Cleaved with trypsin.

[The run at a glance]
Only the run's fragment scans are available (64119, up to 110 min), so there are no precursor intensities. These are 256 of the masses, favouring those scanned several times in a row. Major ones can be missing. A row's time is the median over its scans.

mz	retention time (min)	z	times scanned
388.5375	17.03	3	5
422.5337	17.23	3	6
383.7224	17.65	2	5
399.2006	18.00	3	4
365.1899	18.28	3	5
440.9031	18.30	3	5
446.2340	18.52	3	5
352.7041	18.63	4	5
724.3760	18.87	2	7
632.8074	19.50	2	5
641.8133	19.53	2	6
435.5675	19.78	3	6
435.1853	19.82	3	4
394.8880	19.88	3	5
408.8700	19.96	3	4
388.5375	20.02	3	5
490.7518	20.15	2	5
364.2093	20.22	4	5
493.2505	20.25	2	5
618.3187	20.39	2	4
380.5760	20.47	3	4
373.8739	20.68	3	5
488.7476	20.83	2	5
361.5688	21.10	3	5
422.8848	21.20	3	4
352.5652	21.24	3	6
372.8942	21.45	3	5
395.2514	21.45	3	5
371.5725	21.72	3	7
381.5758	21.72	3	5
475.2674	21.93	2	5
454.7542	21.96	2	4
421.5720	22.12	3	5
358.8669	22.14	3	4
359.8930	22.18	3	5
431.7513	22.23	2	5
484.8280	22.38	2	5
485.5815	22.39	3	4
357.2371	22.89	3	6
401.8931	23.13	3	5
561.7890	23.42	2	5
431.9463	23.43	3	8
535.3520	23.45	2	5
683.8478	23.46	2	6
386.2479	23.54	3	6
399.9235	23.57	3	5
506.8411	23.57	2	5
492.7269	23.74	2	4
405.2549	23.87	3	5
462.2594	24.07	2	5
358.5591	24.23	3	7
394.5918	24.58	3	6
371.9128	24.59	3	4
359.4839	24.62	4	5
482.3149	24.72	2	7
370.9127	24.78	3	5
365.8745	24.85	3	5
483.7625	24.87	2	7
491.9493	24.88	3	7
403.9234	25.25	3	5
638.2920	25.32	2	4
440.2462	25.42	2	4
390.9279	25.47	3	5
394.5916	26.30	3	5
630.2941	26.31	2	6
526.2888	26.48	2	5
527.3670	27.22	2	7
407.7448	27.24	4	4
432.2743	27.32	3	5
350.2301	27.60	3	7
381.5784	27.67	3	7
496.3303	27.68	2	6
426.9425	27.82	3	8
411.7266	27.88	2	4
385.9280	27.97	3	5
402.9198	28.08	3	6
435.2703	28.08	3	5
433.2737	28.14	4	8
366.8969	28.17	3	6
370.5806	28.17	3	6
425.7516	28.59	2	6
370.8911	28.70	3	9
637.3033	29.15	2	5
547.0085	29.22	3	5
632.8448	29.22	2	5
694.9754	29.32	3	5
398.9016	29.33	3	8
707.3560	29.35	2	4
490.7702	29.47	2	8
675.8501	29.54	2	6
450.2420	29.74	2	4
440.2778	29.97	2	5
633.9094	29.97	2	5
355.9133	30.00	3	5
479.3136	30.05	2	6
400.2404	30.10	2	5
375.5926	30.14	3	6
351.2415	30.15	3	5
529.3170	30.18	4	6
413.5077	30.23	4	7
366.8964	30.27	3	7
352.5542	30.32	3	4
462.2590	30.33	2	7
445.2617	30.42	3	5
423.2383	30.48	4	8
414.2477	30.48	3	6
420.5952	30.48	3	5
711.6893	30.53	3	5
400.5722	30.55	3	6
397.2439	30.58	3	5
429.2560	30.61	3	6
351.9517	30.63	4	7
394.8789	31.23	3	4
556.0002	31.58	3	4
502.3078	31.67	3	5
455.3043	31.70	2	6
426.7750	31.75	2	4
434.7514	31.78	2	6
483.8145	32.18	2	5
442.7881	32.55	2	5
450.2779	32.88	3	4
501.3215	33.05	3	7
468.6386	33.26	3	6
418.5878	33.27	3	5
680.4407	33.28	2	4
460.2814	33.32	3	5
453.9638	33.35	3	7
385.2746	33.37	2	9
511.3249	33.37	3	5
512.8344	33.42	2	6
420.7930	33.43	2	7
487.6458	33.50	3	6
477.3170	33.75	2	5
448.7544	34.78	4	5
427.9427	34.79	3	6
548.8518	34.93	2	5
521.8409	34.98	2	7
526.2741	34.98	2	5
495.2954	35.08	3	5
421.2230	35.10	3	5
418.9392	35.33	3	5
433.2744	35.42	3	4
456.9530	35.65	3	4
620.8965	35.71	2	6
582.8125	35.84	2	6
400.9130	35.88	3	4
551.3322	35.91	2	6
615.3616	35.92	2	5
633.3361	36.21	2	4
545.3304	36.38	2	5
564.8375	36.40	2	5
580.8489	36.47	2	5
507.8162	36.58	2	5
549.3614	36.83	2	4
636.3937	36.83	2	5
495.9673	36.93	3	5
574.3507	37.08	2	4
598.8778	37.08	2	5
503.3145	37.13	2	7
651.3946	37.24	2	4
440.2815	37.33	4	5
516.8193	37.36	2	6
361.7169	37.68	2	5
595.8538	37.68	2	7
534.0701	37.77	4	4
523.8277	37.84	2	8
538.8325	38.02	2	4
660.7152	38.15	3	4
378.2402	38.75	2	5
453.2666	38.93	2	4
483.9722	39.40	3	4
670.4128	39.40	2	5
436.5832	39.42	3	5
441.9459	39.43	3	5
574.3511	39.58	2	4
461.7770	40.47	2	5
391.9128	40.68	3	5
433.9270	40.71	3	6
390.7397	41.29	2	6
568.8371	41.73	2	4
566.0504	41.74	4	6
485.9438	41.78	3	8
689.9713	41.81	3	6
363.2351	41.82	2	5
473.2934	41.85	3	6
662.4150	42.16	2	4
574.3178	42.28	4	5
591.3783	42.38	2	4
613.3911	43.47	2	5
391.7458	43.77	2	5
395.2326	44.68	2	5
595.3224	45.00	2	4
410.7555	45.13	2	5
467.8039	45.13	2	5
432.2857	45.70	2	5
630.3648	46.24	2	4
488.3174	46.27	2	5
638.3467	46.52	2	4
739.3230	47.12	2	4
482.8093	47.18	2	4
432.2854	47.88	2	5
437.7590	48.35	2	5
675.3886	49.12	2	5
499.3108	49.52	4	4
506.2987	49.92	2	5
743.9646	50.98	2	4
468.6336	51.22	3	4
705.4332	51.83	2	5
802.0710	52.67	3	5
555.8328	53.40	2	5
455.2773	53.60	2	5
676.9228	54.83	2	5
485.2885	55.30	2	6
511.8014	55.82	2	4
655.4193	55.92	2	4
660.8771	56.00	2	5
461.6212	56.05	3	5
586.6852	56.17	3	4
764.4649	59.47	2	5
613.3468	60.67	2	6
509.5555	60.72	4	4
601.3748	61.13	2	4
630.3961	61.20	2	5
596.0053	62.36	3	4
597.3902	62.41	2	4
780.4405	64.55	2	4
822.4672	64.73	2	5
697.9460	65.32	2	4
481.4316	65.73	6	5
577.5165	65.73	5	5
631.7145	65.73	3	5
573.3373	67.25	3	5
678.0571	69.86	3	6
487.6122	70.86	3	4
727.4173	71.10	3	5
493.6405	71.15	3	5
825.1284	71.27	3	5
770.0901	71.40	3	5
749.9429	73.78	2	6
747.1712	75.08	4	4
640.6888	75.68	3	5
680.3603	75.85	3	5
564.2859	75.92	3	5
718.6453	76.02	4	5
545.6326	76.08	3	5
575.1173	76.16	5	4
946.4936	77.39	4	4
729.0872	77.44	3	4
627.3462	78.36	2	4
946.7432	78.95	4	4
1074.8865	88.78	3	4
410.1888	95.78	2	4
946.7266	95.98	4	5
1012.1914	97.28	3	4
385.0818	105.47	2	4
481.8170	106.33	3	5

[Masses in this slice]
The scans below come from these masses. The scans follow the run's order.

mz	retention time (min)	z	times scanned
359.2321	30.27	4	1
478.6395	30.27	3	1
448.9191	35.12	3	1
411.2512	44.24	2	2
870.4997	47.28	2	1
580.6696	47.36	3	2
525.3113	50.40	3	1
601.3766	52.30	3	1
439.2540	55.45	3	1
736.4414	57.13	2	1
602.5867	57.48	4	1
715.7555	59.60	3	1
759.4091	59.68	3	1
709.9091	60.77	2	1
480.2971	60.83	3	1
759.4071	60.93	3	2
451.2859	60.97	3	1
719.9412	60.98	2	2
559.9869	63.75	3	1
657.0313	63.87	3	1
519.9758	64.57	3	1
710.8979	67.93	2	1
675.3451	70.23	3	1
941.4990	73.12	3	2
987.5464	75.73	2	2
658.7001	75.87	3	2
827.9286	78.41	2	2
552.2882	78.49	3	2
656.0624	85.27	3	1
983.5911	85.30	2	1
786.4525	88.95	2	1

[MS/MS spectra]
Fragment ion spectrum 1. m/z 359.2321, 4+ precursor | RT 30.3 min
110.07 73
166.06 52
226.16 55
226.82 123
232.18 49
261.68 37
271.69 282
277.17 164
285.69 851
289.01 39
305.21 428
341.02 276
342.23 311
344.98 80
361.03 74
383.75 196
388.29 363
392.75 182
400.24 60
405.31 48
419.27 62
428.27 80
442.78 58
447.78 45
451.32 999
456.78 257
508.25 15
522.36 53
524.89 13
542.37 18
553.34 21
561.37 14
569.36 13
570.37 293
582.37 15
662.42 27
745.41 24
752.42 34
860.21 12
First choice: K(+304.21)HITAGAK(+304.21)
Estimated confidence: tentative
Not ruled out: (+304.21)-KHITAGAK(+304.21), speculative
These differ only in where the modification sits.
Peak assignments for the first candidate: y1 = 451.32; b2^2+ = 285.69; whole tag = 305.21; b3^2+ = 342.23; b2 = 570.37; b6^2+ = 456.78; b4-18^2+ = 383.75; b4^2+ = 392.75; b2-17^2+ = 277.17; b5^2+ = 428.27; imm(H) = 110.07; b5-18^2+ = 419.27; y1^2+ = 226.16; y2 = 522.36; a1 = 405.31; b6-18^2+ = 447.78; y2^2+ = 261.68; b2-17 = 553.34; a2 = 542.37; y3-18 = 561.37

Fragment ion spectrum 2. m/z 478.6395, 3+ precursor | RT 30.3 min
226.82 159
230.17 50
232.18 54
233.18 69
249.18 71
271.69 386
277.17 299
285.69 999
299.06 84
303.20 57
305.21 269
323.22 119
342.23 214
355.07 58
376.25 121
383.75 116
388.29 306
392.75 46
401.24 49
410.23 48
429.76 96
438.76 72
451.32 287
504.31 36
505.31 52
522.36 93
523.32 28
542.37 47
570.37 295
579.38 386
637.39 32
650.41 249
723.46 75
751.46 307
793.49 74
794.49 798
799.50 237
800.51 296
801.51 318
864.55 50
First choice: K(+304.21)HITAGAK(+304.21)
Estimated confidence: tentative
Not ruled out: (+304.21)-KHITAGAK(+304.21), speculative
These differ only in where the modification sits.
Peak assignments for the first candidate: b2^2+ = 285.69; y3 = 579.38; y5 = 751.46; b2-17^2+ = 277.17; b2 = 570.37; y1 = 451.32; whole tag = 305.21; y4 = 650.41; b3^2+ = 342.23; b4-18^2+ = 383.75; y2 = 522.36; y6 = 864.55; a2 = 542.37; b4^2+ = 392.75

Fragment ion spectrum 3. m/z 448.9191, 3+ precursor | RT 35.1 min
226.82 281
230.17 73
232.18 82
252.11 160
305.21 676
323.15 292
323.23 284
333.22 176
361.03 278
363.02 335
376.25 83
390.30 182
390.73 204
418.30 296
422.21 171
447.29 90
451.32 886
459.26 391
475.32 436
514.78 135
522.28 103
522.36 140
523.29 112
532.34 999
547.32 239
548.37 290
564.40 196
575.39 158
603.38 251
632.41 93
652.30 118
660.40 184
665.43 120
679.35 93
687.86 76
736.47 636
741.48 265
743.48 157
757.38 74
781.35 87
First choice: NHAVTEEIK(+304.21)
Estimated confidence: firm
Peak assignments: y1 = 451.32; whole tag = 305.21; b3 = 323.15; y2 = 564.40; b4 = 422.21; b2 = 252.11; b6 = 652.30; b7 = 781.35

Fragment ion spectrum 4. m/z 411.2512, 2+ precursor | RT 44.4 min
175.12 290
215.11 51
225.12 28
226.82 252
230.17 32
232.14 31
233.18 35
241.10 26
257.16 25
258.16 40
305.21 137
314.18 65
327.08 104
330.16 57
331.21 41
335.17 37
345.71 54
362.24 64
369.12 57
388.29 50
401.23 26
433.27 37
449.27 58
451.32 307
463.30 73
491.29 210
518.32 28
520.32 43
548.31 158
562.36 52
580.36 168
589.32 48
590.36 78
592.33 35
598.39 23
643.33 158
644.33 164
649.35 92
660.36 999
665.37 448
First choice: unassigned

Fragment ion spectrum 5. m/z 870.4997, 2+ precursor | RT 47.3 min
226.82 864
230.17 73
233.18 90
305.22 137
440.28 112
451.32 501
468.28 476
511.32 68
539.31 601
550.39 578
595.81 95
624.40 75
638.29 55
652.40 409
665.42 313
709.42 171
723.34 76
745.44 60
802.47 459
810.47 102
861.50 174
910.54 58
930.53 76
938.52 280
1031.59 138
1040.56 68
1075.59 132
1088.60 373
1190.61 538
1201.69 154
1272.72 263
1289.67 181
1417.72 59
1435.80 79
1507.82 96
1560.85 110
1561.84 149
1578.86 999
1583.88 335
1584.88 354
First choice: (+304.21)-YAIGTQHDVK(+304.21)
Estimated confidence: firm
Peak assignments: b2 = 539.31; y2 = 550.39; b8 = 1190.61; y1 = 451.32; b1 = 468.28; y4 = 802.47; b3 = 652.40; y7 = 1088.60; y3 = 665.42; b6 = 938.52; y9 = 1272.72; b9 = 1289.67; p-18^2+ = 861.50; b4 = 709.42; y8 = 1201.69; y6 = 1031.59; whole tag = 305.22; b7 = 1075.59; a1 = 440.28; b5 = 810.47; b8^2+ = 595.81; y5 = 930.53; a3 = 624.40; a2 = 511.32

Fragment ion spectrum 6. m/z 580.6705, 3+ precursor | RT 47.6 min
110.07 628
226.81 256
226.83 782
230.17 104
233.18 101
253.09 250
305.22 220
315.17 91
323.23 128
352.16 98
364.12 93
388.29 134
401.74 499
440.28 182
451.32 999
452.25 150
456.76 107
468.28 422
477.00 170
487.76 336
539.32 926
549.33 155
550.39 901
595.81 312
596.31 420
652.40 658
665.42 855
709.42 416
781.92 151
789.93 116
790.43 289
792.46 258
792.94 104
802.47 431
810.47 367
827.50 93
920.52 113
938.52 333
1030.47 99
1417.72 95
The same neutral mass as scan 5, at another charge and at about the same time. Recurring here: that scan's b4, b5, b6, b8^2+, y1, y2, y3 and y4.
First choice: (+304.21)-YAIGTQHDVK(+304.21)
Estimated confidence: firm
Peak assignments: y1 = 451.32; b2 = 539.32; y2 = 550.39; y3 = 665.42; b3 = 652.40; imm(H) = 110.07; y4^2+ = 401.74; y4 = 802.47; b1 = 468.28; b8^2+ 13C = 596.31; b4 = 709.42; b5 = 810.47; b6 = 938.52; b8^2+ = 595.81; b5-18 = 792.46; int. HD = 253.09; whole tag = 305.22; a1 = 440.28; b6-18 = 920.52; y5-18^2+ = 456.76; int. HDV = 352.16

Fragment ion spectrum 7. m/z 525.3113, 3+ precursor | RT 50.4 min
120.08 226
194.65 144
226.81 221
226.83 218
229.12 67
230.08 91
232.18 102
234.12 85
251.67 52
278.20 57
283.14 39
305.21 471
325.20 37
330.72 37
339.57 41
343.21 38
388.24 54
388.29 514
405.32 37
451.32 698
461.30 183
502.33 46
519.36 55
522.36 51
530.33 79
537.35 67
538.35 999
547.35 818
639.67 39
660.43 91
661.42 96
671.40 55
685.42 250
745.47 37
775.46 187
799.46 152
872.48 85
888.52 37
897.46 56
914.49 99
First choice: NK(+304.21)LDNFSK(+304.21)
Estimated confidence: firm
Peak assignments: y2 = 538.35; b2 = 547.35; y1 = 451.32; whole tag = 305.21; y3 = 685.42; imm(F) = 120.08; b4 = 775.46; y4 = 799.46; y5 = 914.49; b3 = 660.43; int. DN = 230.08; b5-17 = 872.48; b2-17 = 530.33; int. LD = 229.12; y5-17 = 897.46; a2 = 519.36; b4^2+ = 388.24; y3^2+ = 343.21; b3^2+ = 330.72

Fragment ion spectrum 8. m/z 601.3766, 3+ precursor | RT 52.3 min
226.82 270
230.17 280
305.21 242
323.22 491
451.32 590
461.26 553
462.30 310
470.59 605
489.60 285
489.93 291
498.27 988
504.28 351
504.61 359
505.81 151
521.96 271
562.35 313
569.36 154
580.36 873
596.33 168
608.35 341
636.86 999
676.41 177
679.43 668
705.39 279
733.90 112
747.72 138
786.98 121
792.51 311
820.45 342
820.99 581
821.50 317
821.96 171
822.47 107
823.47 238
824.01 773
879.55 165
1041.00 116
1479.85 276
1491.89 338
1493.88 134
First choice: (+304.21)-K(+304.21)ADSLVEK(+304.21)
Estimated confidence: firm
Peak assignments: y2 = 580.36; y3 = 679.43; y1 = 451.32; b5^2+ = 562.35; y4 = 792.51; b3^2+ = 462.30; whole tag = 305.21; b7^2+ = 676.41; y5 = 879.55; b4^2+ = 505.81

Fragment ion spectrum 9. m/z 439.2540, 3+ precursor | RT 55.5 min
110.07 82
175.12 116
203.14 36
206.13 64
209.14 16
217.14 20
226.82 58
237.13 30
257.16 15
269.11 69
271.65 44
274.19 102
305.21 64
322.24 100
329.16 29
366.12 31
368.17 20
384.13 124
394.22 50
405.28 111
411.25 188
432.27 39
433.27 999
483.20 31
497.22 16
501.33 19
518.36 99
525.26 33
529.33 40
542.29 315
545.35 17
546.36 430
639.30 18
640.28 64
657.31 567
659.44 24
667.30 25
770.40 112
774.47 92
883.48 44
First choice: (+304.21)-QLIDMHVR
Estimated confidence: firm
Peak assignments: b1 = 433.27; y5 = 657.31; b2 = 546.36; y4 = 542.29; y3 = 411.25; int. DMH = 384.13; y1 = 175.12; y6 = 770.40; a1 = 405.28; y2 = 274.19; a2 = 518.36; b4 = 774.47; imm(H) = 110.07; int. MH = 269.11; whole tag = 305.21; y5-17 = 640.28; y3^2+ = 206.13; y3-17 = 394.22; y4^2+ = 271.65; y7 = 883.48; b2-17 = 529.33; y4-17 = 525.26; int. DMHV = 483.20; int. HV = 237.13; y5^2+ = 329.16; b3 = 659.44; int. MHV = 368.17; y5-18 = 639.30; int. HV-28 = 209.14; int. IDMH = 497.22; y2-17 = 257.16

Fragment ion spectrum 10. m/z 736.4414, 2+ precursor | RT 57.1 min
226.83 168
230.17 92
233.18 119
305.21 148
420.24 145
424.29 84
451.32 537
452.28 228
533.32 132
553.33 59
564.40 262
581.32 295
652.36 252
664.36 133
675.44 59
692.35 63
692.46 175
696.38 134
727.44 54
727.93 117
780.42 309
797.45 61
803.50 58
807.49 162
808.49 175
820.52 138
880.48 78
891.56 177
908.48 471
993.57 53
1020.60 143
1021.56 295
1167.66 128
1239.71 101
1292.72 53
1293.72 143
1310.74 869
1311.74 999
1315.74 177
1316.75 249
First choice: (+304.21)-FEAQQIK(+304.21)
Estimated confidence: firm
Peak assignments: y1 = 451.32; b5 = 908.48; b4 = 780.42; b6 = 1021.56; b2 = 581.32; y2 = 564.40; b3 = 652.36; b1 = 452.28; y5 = 891.56; y3 = 692.46; whole tag = 305.21; y6 = 1020.60; y4 = 820.52; p-17^2+ = 727.93; a1 = 424.29; a5 = 880.48; a2 = 553.33; y3-17 = 675.44; y4-17 = 803.50; p-18^2+ = 727.44; a6 = 993.57

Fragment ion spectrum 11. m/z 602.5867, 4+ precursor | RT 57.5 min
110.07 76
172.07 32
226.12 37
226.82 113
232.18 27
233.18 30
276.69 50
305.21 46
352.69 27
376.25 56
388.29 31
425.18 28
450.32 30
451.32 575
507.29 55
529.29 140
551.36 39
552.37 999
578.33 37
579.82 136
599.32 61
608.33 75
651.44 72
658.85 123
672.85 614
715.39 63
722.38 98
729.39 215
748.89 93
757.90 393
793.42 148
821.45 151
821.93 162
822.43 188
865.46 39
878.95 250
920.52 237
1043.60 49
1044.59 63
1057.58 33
First choice: (+304.21)-AMAGSVVHTGEIGAGNVTK(+304.21)
Estimated confidence: firm
Peak assignments: y2 = 552.37; b11^2+ = 672.85; y1 = 451.32; b13^2+ = 757.90; b16^2+ = 878.95; b7 = 920.52; b12^2+ = 729.39; b15^2+ 13C = 822.43; b15^2+ = 821.93; b6 = 821.45; b14^2+ = 793.42; b8^2+ = 529.29; b9^2+ = 579.82; b5 = 722.38; b13-18^2+ = 748.89; imm(H) = 110.07; b10^2+ = 608.33; y3 = 651.44; b10-18^2+ = 599.32; b1 = 376.25; b2 = 507.29; y2^2+ = 276.69; whole tag = 305.21; b3 = 578.33; b8 = 1057.58; int. GN = 172.07; int. HTGE = 425.18

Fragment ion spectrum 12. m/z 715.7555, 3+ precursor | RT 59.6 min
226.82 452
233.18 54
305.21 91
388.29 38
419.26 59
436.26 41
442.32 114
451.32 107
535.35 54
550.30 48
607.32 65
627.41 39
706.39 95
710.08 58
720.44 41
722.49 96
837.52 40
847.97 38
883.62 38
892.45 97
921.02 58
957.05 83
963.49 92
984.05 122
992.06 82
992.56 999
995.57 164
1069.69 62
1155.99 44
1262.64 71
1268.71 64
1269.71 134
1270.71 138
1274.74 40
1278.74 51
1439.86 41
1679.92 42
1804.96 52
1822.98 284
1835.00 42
First choice: (+304.21)-NMGVGEAIADK(+304.21)K(+304.21)
Estimated confidence: firm
Peak assignments: y2^2+ = 442.32; y1 = 451.32; b6 = 892.45; b4 = 706.39; b7 = 963.49; whole tag = 305.21; b10 = 1262.64; b3 = 607.32; y4 = 1069.69; b1 = 419.26; p-17^3+ = 710.08; y4^2+ = 535.35; b2 = 550.30; y8 = 1439.86; y8^2+ = 720.44; y6^2+ = 627.41; b11^2+ = 847.97; y2 = 883.62

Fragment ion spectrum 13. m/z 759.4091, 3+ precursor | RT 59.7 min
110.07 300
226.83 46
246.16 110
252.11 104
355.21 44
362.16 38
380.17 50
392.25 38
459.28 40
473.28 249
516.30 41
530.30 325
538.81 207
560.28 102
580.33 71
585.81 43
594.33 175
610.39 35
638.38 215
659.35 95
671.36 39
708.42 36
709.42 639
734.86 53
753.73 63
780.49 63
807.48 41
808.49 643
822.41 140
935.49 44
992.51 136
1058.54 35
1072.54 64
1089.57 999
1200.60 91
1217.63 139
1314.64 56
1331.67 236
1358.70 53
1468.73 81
First choice: (+304.21)-SFVAVHNQPGLYVGQQ(+0.98)AR
Estimated confidence: tentative
Not ruled out: (+304.21)-SFVAVHNQPGLYVGQ(+0.98)QAR, tentative
These differ only in where the modification sits.
Peak assignments for the first candidate: y10 = 1089.57; b5 = 808.49; b4 = 709.42; b7^2+ = 530.30; imm(H) = 110.07; b6^2+ = 473.28; y12 = 1331.67; b3 = 638.38; b8^2+ = 594.33; y7 = 822.41; y11 = 1217.63; y9 = 992.51; y2 = 246.16; int. HN = 252.11; y5 = 560.28; y6 = 659.35; y11-17 = 1200.60; y13 = 1468.73; y10-17 = 1072.54; a5 = 780.49; p-17^3+ = 753.73; y12-17 = 1314.64; y13^2+ = 734.86; int. HNQ = 380.17; y8 = 935.49; b8-17^2+ = 585.81; b10^2+ = 671.36; b1 = 392.25; a3 = 610.39

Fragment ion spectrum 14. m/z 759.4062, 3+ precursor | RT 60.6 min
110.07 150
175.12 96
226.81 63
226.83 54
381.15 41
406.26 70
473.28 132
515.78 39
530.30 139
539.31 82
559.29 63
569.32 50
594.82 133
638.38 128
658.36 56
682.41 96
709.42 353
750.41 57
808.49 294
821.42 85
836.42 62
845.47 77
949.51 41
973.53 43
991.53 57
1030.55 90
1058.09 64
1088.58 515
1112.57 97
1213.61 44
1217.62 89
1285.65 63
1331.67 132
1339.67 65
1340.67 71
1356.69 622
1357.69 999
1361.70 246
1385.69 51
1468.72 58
First choice: (+304.21)-SFVAVHNQ(+0.98)PGLYVGQQAR
Estimated confidence: firm
Peak assignments: y10 = 1088.58; b4 = 709.42; b5 = 808.49; imm(H) = 110.07; b7^2+ = 530.30; b8^2+ = 594.82; b6^2+ = 473.28; y12 = 1331.67; b3 = 638.38; y1 = 175.12; y11 = 1217.62; y7 = 821.42; b2 = 539.31; y5 = 559.29; y13 = 1468.72; y9 = 991.53; y6 = 658.36; int. HNQ(+0.98) = 381.15

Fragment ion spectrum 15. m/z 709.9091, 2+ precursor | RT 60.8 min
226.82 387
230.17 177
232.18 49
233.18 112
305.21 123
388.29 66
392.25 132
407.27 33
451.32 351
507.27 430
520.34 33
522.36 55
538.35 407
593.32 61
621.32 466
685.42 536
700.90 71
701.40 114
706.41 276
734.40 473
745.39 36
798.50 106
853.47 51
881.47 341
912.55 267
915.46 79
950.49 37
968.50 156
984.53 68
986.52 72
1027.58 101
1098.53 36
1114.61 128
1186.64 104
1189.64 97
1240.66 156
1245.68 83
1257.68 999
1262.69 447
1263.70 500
First choice: (+304.21)-SDNIFSK(+304.21)
Estimated confidence: firm
Peak assignments: y3 = 685.42; b4 = 734.40; b3 = 621.32; b2 = 507.27; y2 = 538.35; y1 = 451.32; b5 = 881.47; a4 = 706.41; y5 = 912.55; b6 = 968.50; b1 = 392.25; whole tag = 305.21; p-17^2+ = 701.40; y4 = 798.50; y6 = 1027.58; p-18^2+ = 700.90; a3 = 593.32; a5 = 853.47; b6-18 = 950.49; y2-18 = 520.34

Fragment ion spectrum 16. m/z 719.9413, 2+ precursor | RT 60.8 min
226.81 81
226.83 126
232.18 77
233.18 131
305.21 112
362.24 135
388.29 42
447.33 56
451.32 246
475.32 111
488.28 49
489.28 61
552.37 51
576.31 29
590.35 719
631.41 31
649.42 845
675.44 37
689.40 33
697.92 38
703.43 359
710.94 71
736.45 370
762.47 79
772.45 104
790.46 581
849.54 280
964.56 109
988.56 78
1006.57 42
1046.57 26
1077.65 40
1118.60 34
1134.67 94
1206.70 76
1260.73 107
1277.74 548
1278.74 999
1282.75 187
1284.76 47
First choice: (+304.21)-GLDLSPTK(+304.21)
Estimated confidence: firm
Peak assignments: y3 = 649.42; b3 = 590.35; b5 = 790.46; y4 = 736.45; b4 = 703.43; y5 = 849.54; y1 = 451.32; b1 = 362.24; whole tag = 305.21; b2 = 475.32; y6 = 964.56; b5-18 = 772.45; a5 = 762.47; b7 = 988.56; p-18^2+ = 710.94; a2 = 447.33; y2 = 552.37; y7 = 1077.65; a4 = 675.44; y3-18 = 631.41

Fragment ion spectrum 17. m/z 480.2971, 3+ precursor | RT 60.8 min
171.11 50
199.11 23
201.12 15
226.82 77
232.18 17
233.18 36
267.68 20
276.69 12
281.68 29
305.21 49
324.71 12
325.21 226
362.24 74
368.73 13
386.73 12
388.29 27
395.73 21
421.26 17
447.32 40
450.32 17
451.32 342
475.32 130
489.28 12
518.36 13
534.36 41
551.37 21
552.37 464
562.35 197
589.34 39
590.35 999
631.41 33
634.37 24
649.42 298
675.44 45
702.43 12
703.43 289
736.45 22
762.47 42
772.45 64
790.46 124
Same neutral mass as scan 16, in a different charge state and at about the same time. Recurring here: that scan's b2, b3, b4, b5, y1, y2, y3 and y4.
First choice: (+304.21)-GLDLSPTK(+304.21)
Estimated confidence: firm
Peak assignments: b3 = 590.35; y2 = 552.37; y1 = 451.32; y3 = 649.42; b4 = 703.43; y3^2+ = 325.21; a3 = 562.35; b2 = 475.32; b5 = 790.46; b1 = 362.24; b5-18 = 772.45; int. PT-28 = 171.11; whole tag = 305.21; a4 = 675.44; a5 = 762.47; y2-18 = 534.36; a2 = 447.32; y3-18 = 631.41; int. PT = 199.11; y4 = 736.45; y2-18^2+ = 267.68; int. LS = 201.12; y4^2+ = 368.73; y2^2+ = 276.69

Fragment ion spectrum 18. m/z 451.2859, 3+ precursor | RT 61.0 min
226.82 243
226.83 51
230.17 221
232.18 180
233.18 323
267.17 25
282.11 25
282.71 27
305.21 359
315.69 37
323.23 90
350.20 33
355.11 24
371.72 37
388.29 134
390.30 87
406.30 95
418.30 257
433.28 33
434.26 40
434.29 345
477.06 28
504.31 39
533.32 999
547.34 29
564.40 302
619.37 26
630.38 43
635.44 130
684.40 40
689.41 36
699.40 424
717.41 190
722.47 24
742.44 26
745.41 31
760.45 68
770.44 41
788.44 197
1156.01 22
First choice: (+304.21)-IDPSAIK(+304.21)
Estimated confidence: firm
Peak assignments: b2 = 533.32; b4-18 = 699.40; whole tag = 305.21; y1-17 = 434.29; y2 = 564.40; b1 = 418.30; b5 = 788.44; b4 = 717.41; y3 = 635.44; a1 = 390.30; a5 = 760.45; b3 = 630.38; b5-18 = 770.44; a4 = 689.41; y2^2+ = 282.71; y4 = 722.47

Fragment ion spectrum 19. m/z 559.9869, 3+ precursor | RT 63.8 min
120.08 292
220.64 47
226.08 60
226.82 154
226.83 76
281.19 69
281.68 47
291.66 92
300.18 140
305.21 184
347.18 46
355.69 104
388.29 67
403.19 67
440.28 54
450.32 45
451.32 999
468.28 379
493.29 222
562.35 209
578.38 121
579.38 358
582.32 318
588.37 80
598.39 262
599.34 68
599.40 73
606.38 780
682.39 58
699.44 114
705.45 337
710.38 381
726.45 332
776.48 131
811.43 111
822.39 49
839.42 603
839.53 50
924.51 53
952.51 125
First choice: (+304.21)-YNQELFQK(+304.21)
Estimated confidence: firm
Peak assignments: y1 = 451.32; b4 = 839.42; b3 = 710.38; b1 = 468.28; y2 = 579.38; y3 = 726.45; b2 = 582.32; imm(F) = 120.08; y2-17 = 562.35; whole tag = 305.21; b5 = 952.51; a4 = 811.43; a3 = 682.39; a1 = 440.28; a5 = 924.51; y4 = 839.53; b4-17 = 822.39; y2-17^2+ = 281.68
Probable second peptide in the scan: (+304.21)-TSIVASDTFK(+304.21), 3+, precursor 559.66. Ions: b2 = 493.29; y2 = 598.39; b3 = 606.38; y3 = 699.44; b4 = 705.45; b5 = 776.48

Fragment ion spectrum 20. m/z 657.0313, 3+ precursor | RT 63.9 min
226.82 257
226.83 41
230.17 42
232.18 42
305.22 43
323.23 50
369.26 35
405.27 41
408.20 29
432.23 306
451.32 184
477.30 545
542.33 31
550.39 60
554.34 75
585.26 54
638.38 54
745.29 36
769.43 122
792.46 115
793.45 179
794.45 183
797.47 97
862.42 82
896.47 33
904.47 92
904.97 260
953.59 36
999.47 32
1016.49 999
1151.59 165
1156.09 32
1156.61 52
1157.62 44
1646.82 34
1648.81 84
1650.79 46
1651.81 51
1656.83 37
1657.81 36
First choice: (+304.21)-K(+304.21)TDPGPAFDWAR
Estimated confidence: good
Peak assignments: y9 = 1016.49; b3^2+ = 477.30; y3 = 432.23; b9^2+ = 769.43; y7 = 862.42; b5^2+ = 554.34; int. PGPAFD = 585.26; b7^2+ = 638.38; whole tag = 305.22; b3 = 953.59; b1^2+ = 369.26; y9-17 = 999.47

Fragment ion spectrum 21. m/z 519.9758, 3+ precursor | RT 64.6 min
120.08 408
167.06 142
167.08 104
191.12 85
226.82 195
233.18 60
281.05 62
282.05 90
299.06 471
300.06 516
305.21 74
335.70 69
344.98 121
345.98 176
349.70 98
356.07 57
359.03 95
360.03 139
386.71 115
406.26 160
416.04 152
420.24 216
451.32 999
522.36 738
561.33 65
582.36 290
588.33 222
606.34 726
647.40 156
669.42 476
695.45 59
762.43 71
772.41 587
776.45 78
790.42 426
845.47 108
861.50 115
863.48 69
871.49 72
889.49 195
First choice: (+304.21)-TLQESLMK(+304.21)
Estimated confidence: firm
Peak assignments: y1 = 451.32; y2 = 582.36; b1 = 406.26; b3 = 647.40; b5-18 = 845.47; b4 = 776.45; whole tag = 305.21; b5 = 863.48; y3 = 695.45

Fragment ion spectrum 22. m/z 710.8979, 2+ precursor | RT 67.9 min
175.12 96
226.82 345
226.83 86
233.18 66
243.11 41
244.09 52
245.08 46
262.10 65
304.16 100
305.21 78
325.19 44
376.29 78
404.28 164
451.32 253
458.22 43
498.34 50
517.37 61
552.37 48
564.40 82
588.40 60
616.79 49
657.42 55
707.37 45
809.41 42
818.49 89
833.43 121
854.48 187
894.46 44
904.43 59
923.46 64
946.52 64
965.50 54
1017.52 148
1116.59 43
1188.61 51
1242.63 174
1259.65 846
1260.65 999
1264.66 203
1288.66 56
First choice: (+304.21)-FDAGNNPLLR
Estimated confidence: good
Peak assignments: y8 = 854.48; y1 = 175.12; whole tag = 305.21; b6 = 923.46; y4 = 498.34; b5 = 809.41

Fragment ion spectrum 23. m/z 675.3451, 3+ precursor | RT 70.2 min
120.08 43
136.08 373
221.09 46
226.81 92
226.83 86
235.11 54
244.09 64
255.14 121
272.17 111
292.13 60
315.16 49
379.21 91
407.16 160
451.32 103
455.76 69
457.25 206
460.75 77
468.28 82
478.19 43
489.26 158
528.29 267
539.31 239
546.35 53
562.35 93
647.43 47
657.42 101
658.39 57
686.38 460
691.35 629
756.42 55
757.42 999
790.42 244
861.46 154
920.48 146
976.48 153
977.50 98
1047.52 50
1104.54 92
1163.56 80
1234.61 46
First choice: (+304.21)-YAFAYGADAVYAGQPR
Estimated confidence: firm
Peak assignments: b4 = 757.42; y6 = 691.35; b3 = 686.38; imm(Y) = 136.08; y5 = 528.29; y7 = 790.42; b2 = 539.31; y4 = 457.25; int. YGAD = 407.16; y8 = 861.46; y9 = 976.48; b5 = 920.48; y2-17 = 255.14; y2 = 272.17; b6 = 977.50; y11 = 1104.54; b1 = 468.28; b8 = 1163.56; int. GAD = 244.09; int. AYG = 292.13; a3 = 658.39; int. AY = 235.11; y10 = 1047.52; int. YG = 221.09; b9 = 1234.61; imm(F) = 120.08

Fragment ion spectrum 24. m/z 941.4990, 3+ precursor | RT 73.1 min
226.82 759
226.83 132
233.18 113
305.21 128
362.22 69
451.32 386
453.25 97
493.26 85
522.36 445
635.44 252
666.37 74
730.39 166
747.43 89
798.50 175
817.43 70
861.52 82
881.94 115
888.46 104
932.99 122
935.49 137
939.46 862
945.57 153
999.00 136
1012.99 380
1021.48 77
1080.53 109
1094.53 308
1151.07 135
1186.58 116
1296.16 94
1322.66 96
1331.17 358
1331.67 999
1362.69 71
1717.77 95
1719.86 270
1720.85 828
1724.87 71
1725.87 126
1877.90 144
First choice: (+304.21)-ANQMRPMVVQSSEDFYLAK(+304.21)
Estimated confidence: firm
Peak assignments: b14^2+ = 939.46; y2 = 522.36; y1 = 451.32; b15^2+ = 1012.99; b16^2+ = 1094.53; y3 = 635.44; y4 = 798.50; b10^2+ = 730.39; y5 = 945.57; b14 = 1877.90; p-18^3+ = 935.49; b17^2+ = 1151.07; whole tag = 305.21; b18^2+ = 1186.58; b13^2+ = 881.94; b5-17 = 888.46; b5^2+ = 453.25; b6-17^2+ = 493.26; b9^2+ = 666.37; b12^2+ = 817.43

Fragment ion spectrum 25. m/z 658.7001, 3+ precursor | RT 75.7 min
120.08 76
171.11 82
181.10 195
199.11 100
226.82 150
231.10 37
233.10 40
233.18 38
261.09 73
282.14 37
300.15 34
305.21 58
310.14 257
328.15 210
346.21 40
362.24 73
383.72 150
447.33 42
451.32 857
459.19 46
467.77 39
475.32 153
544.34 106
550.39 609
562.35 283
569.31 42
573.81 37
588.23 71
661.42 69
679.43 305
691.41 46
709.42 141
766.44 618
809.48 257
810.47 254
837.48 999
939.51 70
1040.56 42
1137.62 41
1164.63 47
First choice: (+304.21)-GLSFGAPTEMEVK(+304.21)
Estimated confidence: firm
Peak assignments: b6 = 837.48; y1 = 451.32; b5 = 766.44; y2 = 550.39; y3 = 679.43; b3 = 562.35; a6 = 809.48; int. PTE-18 = 310.14; y4 = 810.47; int. PTE = 328.15; int. PT-18 = 181.10; b2 = 475.32; b4 = 709.42; b3-18 = 544.34; int. PT = 199.11; int. PT-28 = 171.11; imm(F) = 120.08; int. EM = 261.09; b1 = 362.24; int. PTEME = 588.23; y5 = 939.51; y3-18 = 661.42; whole tag = 305.21; b9 = 1164.63; int. PTEM = 459.19; b4-18 = 691.41; y6 = 1040.56; y7^2+ = 569.31; a2 = 447.33; y7 = 1137.62; int. EM-28 = 233.10; int. TE = 231.10

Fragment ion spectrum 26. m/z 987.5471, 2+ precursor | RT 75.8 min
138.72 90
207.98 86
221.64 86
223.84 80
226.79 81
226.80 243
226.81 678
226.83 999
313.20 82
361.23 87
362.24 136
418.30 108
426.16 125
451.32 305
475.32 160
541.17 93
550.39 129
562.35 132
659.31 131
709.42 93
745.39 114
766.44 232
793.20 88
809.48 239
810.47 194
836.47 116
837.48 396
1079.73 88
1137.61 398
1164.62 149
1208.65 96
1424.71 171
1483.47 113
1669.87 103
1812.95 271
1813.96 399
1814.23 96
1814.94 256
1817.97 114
The same neutral mass as scan 25, in a different charge state and at about the same time. Shared peaks include that scan's b4, b5, b6, b9, y1, y2, y4 and y7.
First choice: (+304.21)-GLSFGAPTEMEVK(+304.21)
Estimated confidence: firm
Peak assignments: y7 = 1137.61; b6 = 837.48; y1 = 451.32; a6 = 809.48; b5 = 766.44; y4 = 810.47; b11 = 1424.71; b2 = 475.32; b9 = 1164.62; b1 = 362.24; b3 = 562.35; y2 = 550.39; y8 = 1208.65; b4 = 709.42

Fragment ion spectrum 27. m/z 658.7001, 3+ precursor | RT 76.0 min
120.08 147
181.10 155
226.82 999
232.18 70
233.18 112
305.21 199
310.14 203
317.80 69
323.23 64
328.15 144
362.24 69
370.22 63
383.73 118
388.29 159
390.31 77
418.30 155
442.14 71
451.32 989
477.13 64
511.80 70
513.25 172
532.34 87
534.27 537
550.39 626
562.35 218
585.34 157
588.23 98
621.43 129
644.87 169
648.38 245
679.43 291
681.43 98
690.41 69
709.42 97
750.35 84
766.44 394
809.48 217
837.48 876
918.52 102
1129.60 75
The same precursor as scan 25 and at about the same time. Shared peaks include that scan's b1, b3, b4, b5, b6, y1, y2 and y3.
First choice: (+304.21)-GLSFGAPTEMEVK(+304.21)
Estimated confidence: firm
Peak assignments: y1 = 451.32; b6 = 837.48; y2 = 550.39; b5 = 766.44; y3 = 679.43; b3 = 562.35; a6 = 809.48; int. PTE-18 = 310.14; whole tag = 305.21; imm(F) = 120.08; int. PTE = 328.15; a4 = 681.43; int. PTEME = 588.23; b4 = 709.42; b1 = 362.24

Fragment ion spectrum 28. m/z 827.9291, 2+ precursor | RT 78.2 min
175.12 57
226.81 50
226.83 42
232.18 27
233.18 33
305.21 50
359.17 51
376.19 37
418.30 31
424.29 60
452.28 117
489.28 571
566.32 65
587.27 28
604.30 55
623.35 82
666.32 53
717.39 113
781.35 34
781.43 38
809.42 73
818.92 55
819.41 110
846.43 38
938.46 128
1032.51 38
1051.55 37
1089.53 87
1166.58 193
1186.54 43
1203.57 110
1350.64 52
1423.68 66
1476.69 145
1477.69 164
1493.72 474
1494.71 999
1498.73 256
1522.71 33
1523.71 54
First choice: (+304.21)-FNGWELDINSR
Estimated confidence: firm
Peak assignments: y4 = 489.28; b7 = 1166.58; b5 = 938.46; b1 = 452.28; y6 = 717.39; y10 = 1203.57; p-17^2+ = 819.41; y9 = 1089.53; b3 = 623.35; b4 = 809.42; b2 = 566.32; a1 = 424.29; y1 = 175.12; p-18^2+ = 818.92; y5 = 604.30; y3-17 = 359.17; whole tag = 305.21; y10-17 = 1186.54; y8 = 1032.51; y7 = 846.43; a4 = 781.43; b6 = 1051.55; y3 = 376.19; y5-17 = 587.27

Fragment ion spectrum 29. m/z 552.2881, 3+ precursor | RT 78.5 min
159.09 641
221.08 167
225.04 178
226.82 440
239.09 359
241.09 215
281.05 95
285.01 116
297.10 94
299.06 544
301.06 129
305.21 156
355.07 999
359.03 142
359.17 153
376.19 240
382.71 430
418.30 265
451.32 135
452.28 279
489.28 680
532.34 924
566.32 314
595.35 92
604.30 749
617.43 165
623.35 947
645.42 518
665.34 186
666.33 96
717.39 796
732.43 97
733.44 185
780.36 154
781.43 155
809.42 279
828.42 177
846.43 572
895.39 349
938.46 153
The same neutral mass as scan 28, in a different charge state and at about the same time. The peaks in common include scan 28's b3, b4, b5, y3, y4, y5, y6 and y7.
First choice: (+304.21)-FNGWELDINSR
Estimated confidence: firm
Peak assignments: b3 = 623.35; y6 = 717.39; y5 = 604.30; y4 = 489.28; imm(W) = 159.09; y7 = 846.43; b2 = 566.32; b1 = 452.28; b4 = 809.42; y3 = 376.19; y7-18 = 828.42; whole tag = 305.21; a4 = 781.43; y3-17 = 359.17; b5 = 938.46; a3 = 595.35
Probable second peptide in the scan: (+304.21)-INLLDDNQFTR, 3+, precursor 551.64. Ions: b2 = 532.34; b3 = 645.42; y5 = 665.34; y6 = 780.36; y7 = 895.39

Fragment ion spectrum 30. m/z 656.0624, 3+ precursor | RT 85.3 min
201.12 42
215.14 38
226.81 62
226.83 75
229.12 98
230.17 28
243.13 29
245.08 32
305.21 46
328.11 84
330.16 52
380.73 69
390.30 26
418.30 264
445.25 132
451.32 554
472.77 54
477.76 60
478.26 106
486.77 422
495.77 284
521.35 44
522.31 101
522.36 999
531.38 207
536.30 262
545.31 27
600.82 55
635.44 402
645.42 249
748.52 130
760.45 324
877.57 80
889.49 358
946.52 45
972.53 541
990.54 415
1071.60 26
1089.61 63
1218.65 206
First choice: (+304.21)-ILNDETVELLAK(+304.21)
Estimated confidence: good
Peak assignments: y2 = 522.36; y1 = 451.32; b6-18 = 972.53; b6 = 990.54; y3 = 635.44; b5 = 889.49; b4 = 760.45; b1 = 418.30; b3 = 645.42; b2 = 531.38; b8 = 1218.65; y4 = 748.52; int. VE = 229.12; y5 = 877.57; b7 = 1089.61; int. ETV = 330.16; whole tag = 305.21; int. TV = 201.12; int. EL-28 = 215.14; int. DE = 245.08; int. EL = 243.13; b7-18 = 1071.60; a1 = 390.30

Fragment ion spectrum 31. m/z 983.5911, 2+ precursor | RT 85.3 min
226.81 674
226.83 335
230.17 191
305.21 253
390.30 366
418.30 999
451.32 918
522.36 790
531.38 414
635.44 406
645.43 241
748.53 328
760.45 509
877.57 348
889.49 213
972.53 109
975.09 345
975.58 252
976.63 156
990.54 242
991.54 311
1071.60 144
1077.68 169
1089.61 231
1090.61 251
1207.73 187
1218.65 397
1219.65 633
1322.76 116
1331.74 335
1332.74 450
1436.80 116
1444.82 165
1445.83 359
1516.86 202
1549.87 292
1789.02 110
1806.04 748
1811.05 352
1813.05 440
The same neutral mass as scan 30, at another charge and at about the same time. Shared peaks include that scan's b6, b7, b8, y1, y2, y3, y4 and y5.
First choice: (+304.21)-ILNDETVELLAK(+304.21)
Estimated confidence: good
Peak assignments: b1 = 418.30; y1 = 451.32; y2 = 522.36; b4 = 760.45; b9 13C = 1332.74; b2 = 531.38; y3 = 635.44; b8 = 1218.65; a1 = 390.30; y5 = 877.57; b9 = 1331.74; y4 = 748.53; whole tag = 305.21; b7 13C = 1090.61; b6 = 990.54; b3 = 645.43; b7 = 1089.61; b5 = 889.49; y7 = 1077.68; b10 = 1444.82; y6 = 976.63; b7-18 = 1071.60; b6-18 = 972.53

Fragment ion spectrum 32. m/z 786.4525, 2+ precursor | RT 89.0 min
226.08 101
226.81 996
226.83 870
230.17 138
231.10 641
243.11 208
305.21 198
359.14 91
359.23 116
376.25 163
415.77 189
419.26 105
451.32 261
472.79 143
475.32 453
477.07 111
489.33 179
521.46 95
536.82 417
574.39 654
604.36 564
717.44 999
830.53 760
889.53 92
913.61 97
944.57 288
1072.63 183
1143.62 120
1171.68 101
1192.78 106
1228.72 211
First choice: (+304.21)-AIDLLNQVGIPD
Estimated confidence: firm
Peak assignments: b4 = 717.44; b5 = 830.53; y2 = 231.10; b3 = 604.36; b6 = 944.57; b9 = 1228.72; int. NQ = 243.11; whole tag = 305.21; b7 = 1072.63; b2 = 489.33; b1 = 376.25

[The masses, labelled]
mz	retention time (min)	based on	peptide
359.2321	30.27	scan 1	K(+304.21)HITAGAK(+304.21) (site uncertain)
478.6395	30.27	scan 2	K(+304.21)HITAGAK(+304.21) (site uncertain)
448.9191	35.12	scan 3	NHAVTEEIK(+304.21)
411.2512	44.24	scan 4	unknown
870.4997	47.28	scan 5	(+304.21)-YAIGTQHDVK(+304.21)
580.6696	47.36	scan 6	(+304.21)-YAIGTQHDVK(+304.21)
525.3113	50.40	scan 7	NK(+304.21)LDNFSK(+304.21)
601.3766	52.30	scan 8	(+304.21)-K(+304.21)ADSLVEK(+304.21)
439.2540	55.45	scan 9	(+304.21)-QLIDMHVR
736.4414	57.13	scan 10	(+304.21)-FEAQQIK(+304.21)
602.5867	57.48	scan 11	(+304.21)-AMAGSVVHTGEIGAGNVTK(+304.21)
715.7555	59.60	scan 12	(+304.21)-NMGVGEAIADK(+304.21)K(+304.21)
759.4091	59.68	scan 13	(+304.21)-SFVAVHNQPGLYVGQQ(+0.98)AR (site uncertain)
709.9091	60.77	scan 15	(+304.21)-SDNIFSK(+304.21)
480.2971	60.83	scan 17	(+304.21)-GLDLSPTK(+304.21)
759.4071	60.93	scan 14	(+304.21)-SFVAVHNQ(+0.98)PGLYVGQQAR
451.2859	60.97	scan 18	(+304.21)-IDPSAIK(+304.21)
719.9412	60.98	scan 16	(+304.21)-GLDLSPTK(+304.21)
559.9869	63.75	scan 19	(+304.21)-YNQELFQK(+304.21)
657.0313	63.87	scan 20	(+304.21)-K(+304.21)TDPGPAFDWAR
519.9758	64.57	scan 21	(+304.21)-TLQESLMK(+304.21)
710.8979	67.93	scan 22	(+304.21)-FDAGNNPLLR
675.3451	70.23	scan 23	(+304.21)-YAFAYGADAVYAGQPR
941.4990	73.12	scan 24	(+304.21)-ANQMRPMVVQSSEDFYLAK(+304.21)
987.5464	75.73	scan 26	(+304.21)-GLSFGAPTEMEVK(+304.21)
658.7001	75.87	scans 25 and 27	(+304.21)-GLSFGAPTEMEVK(+304.21)
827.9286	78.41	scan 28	(+304.21)-FNGWELDINSR
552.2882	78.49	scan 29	(+304.21)-FNGWELDINSR
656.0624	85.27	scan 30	(+304.21)-ILNDETVELLAK(+304.21)
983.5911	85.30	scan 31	(+304.21)-ILNDETVELLAK(+304.21)
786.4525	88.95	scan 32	(+304.21)-AIDLLNQVGIPD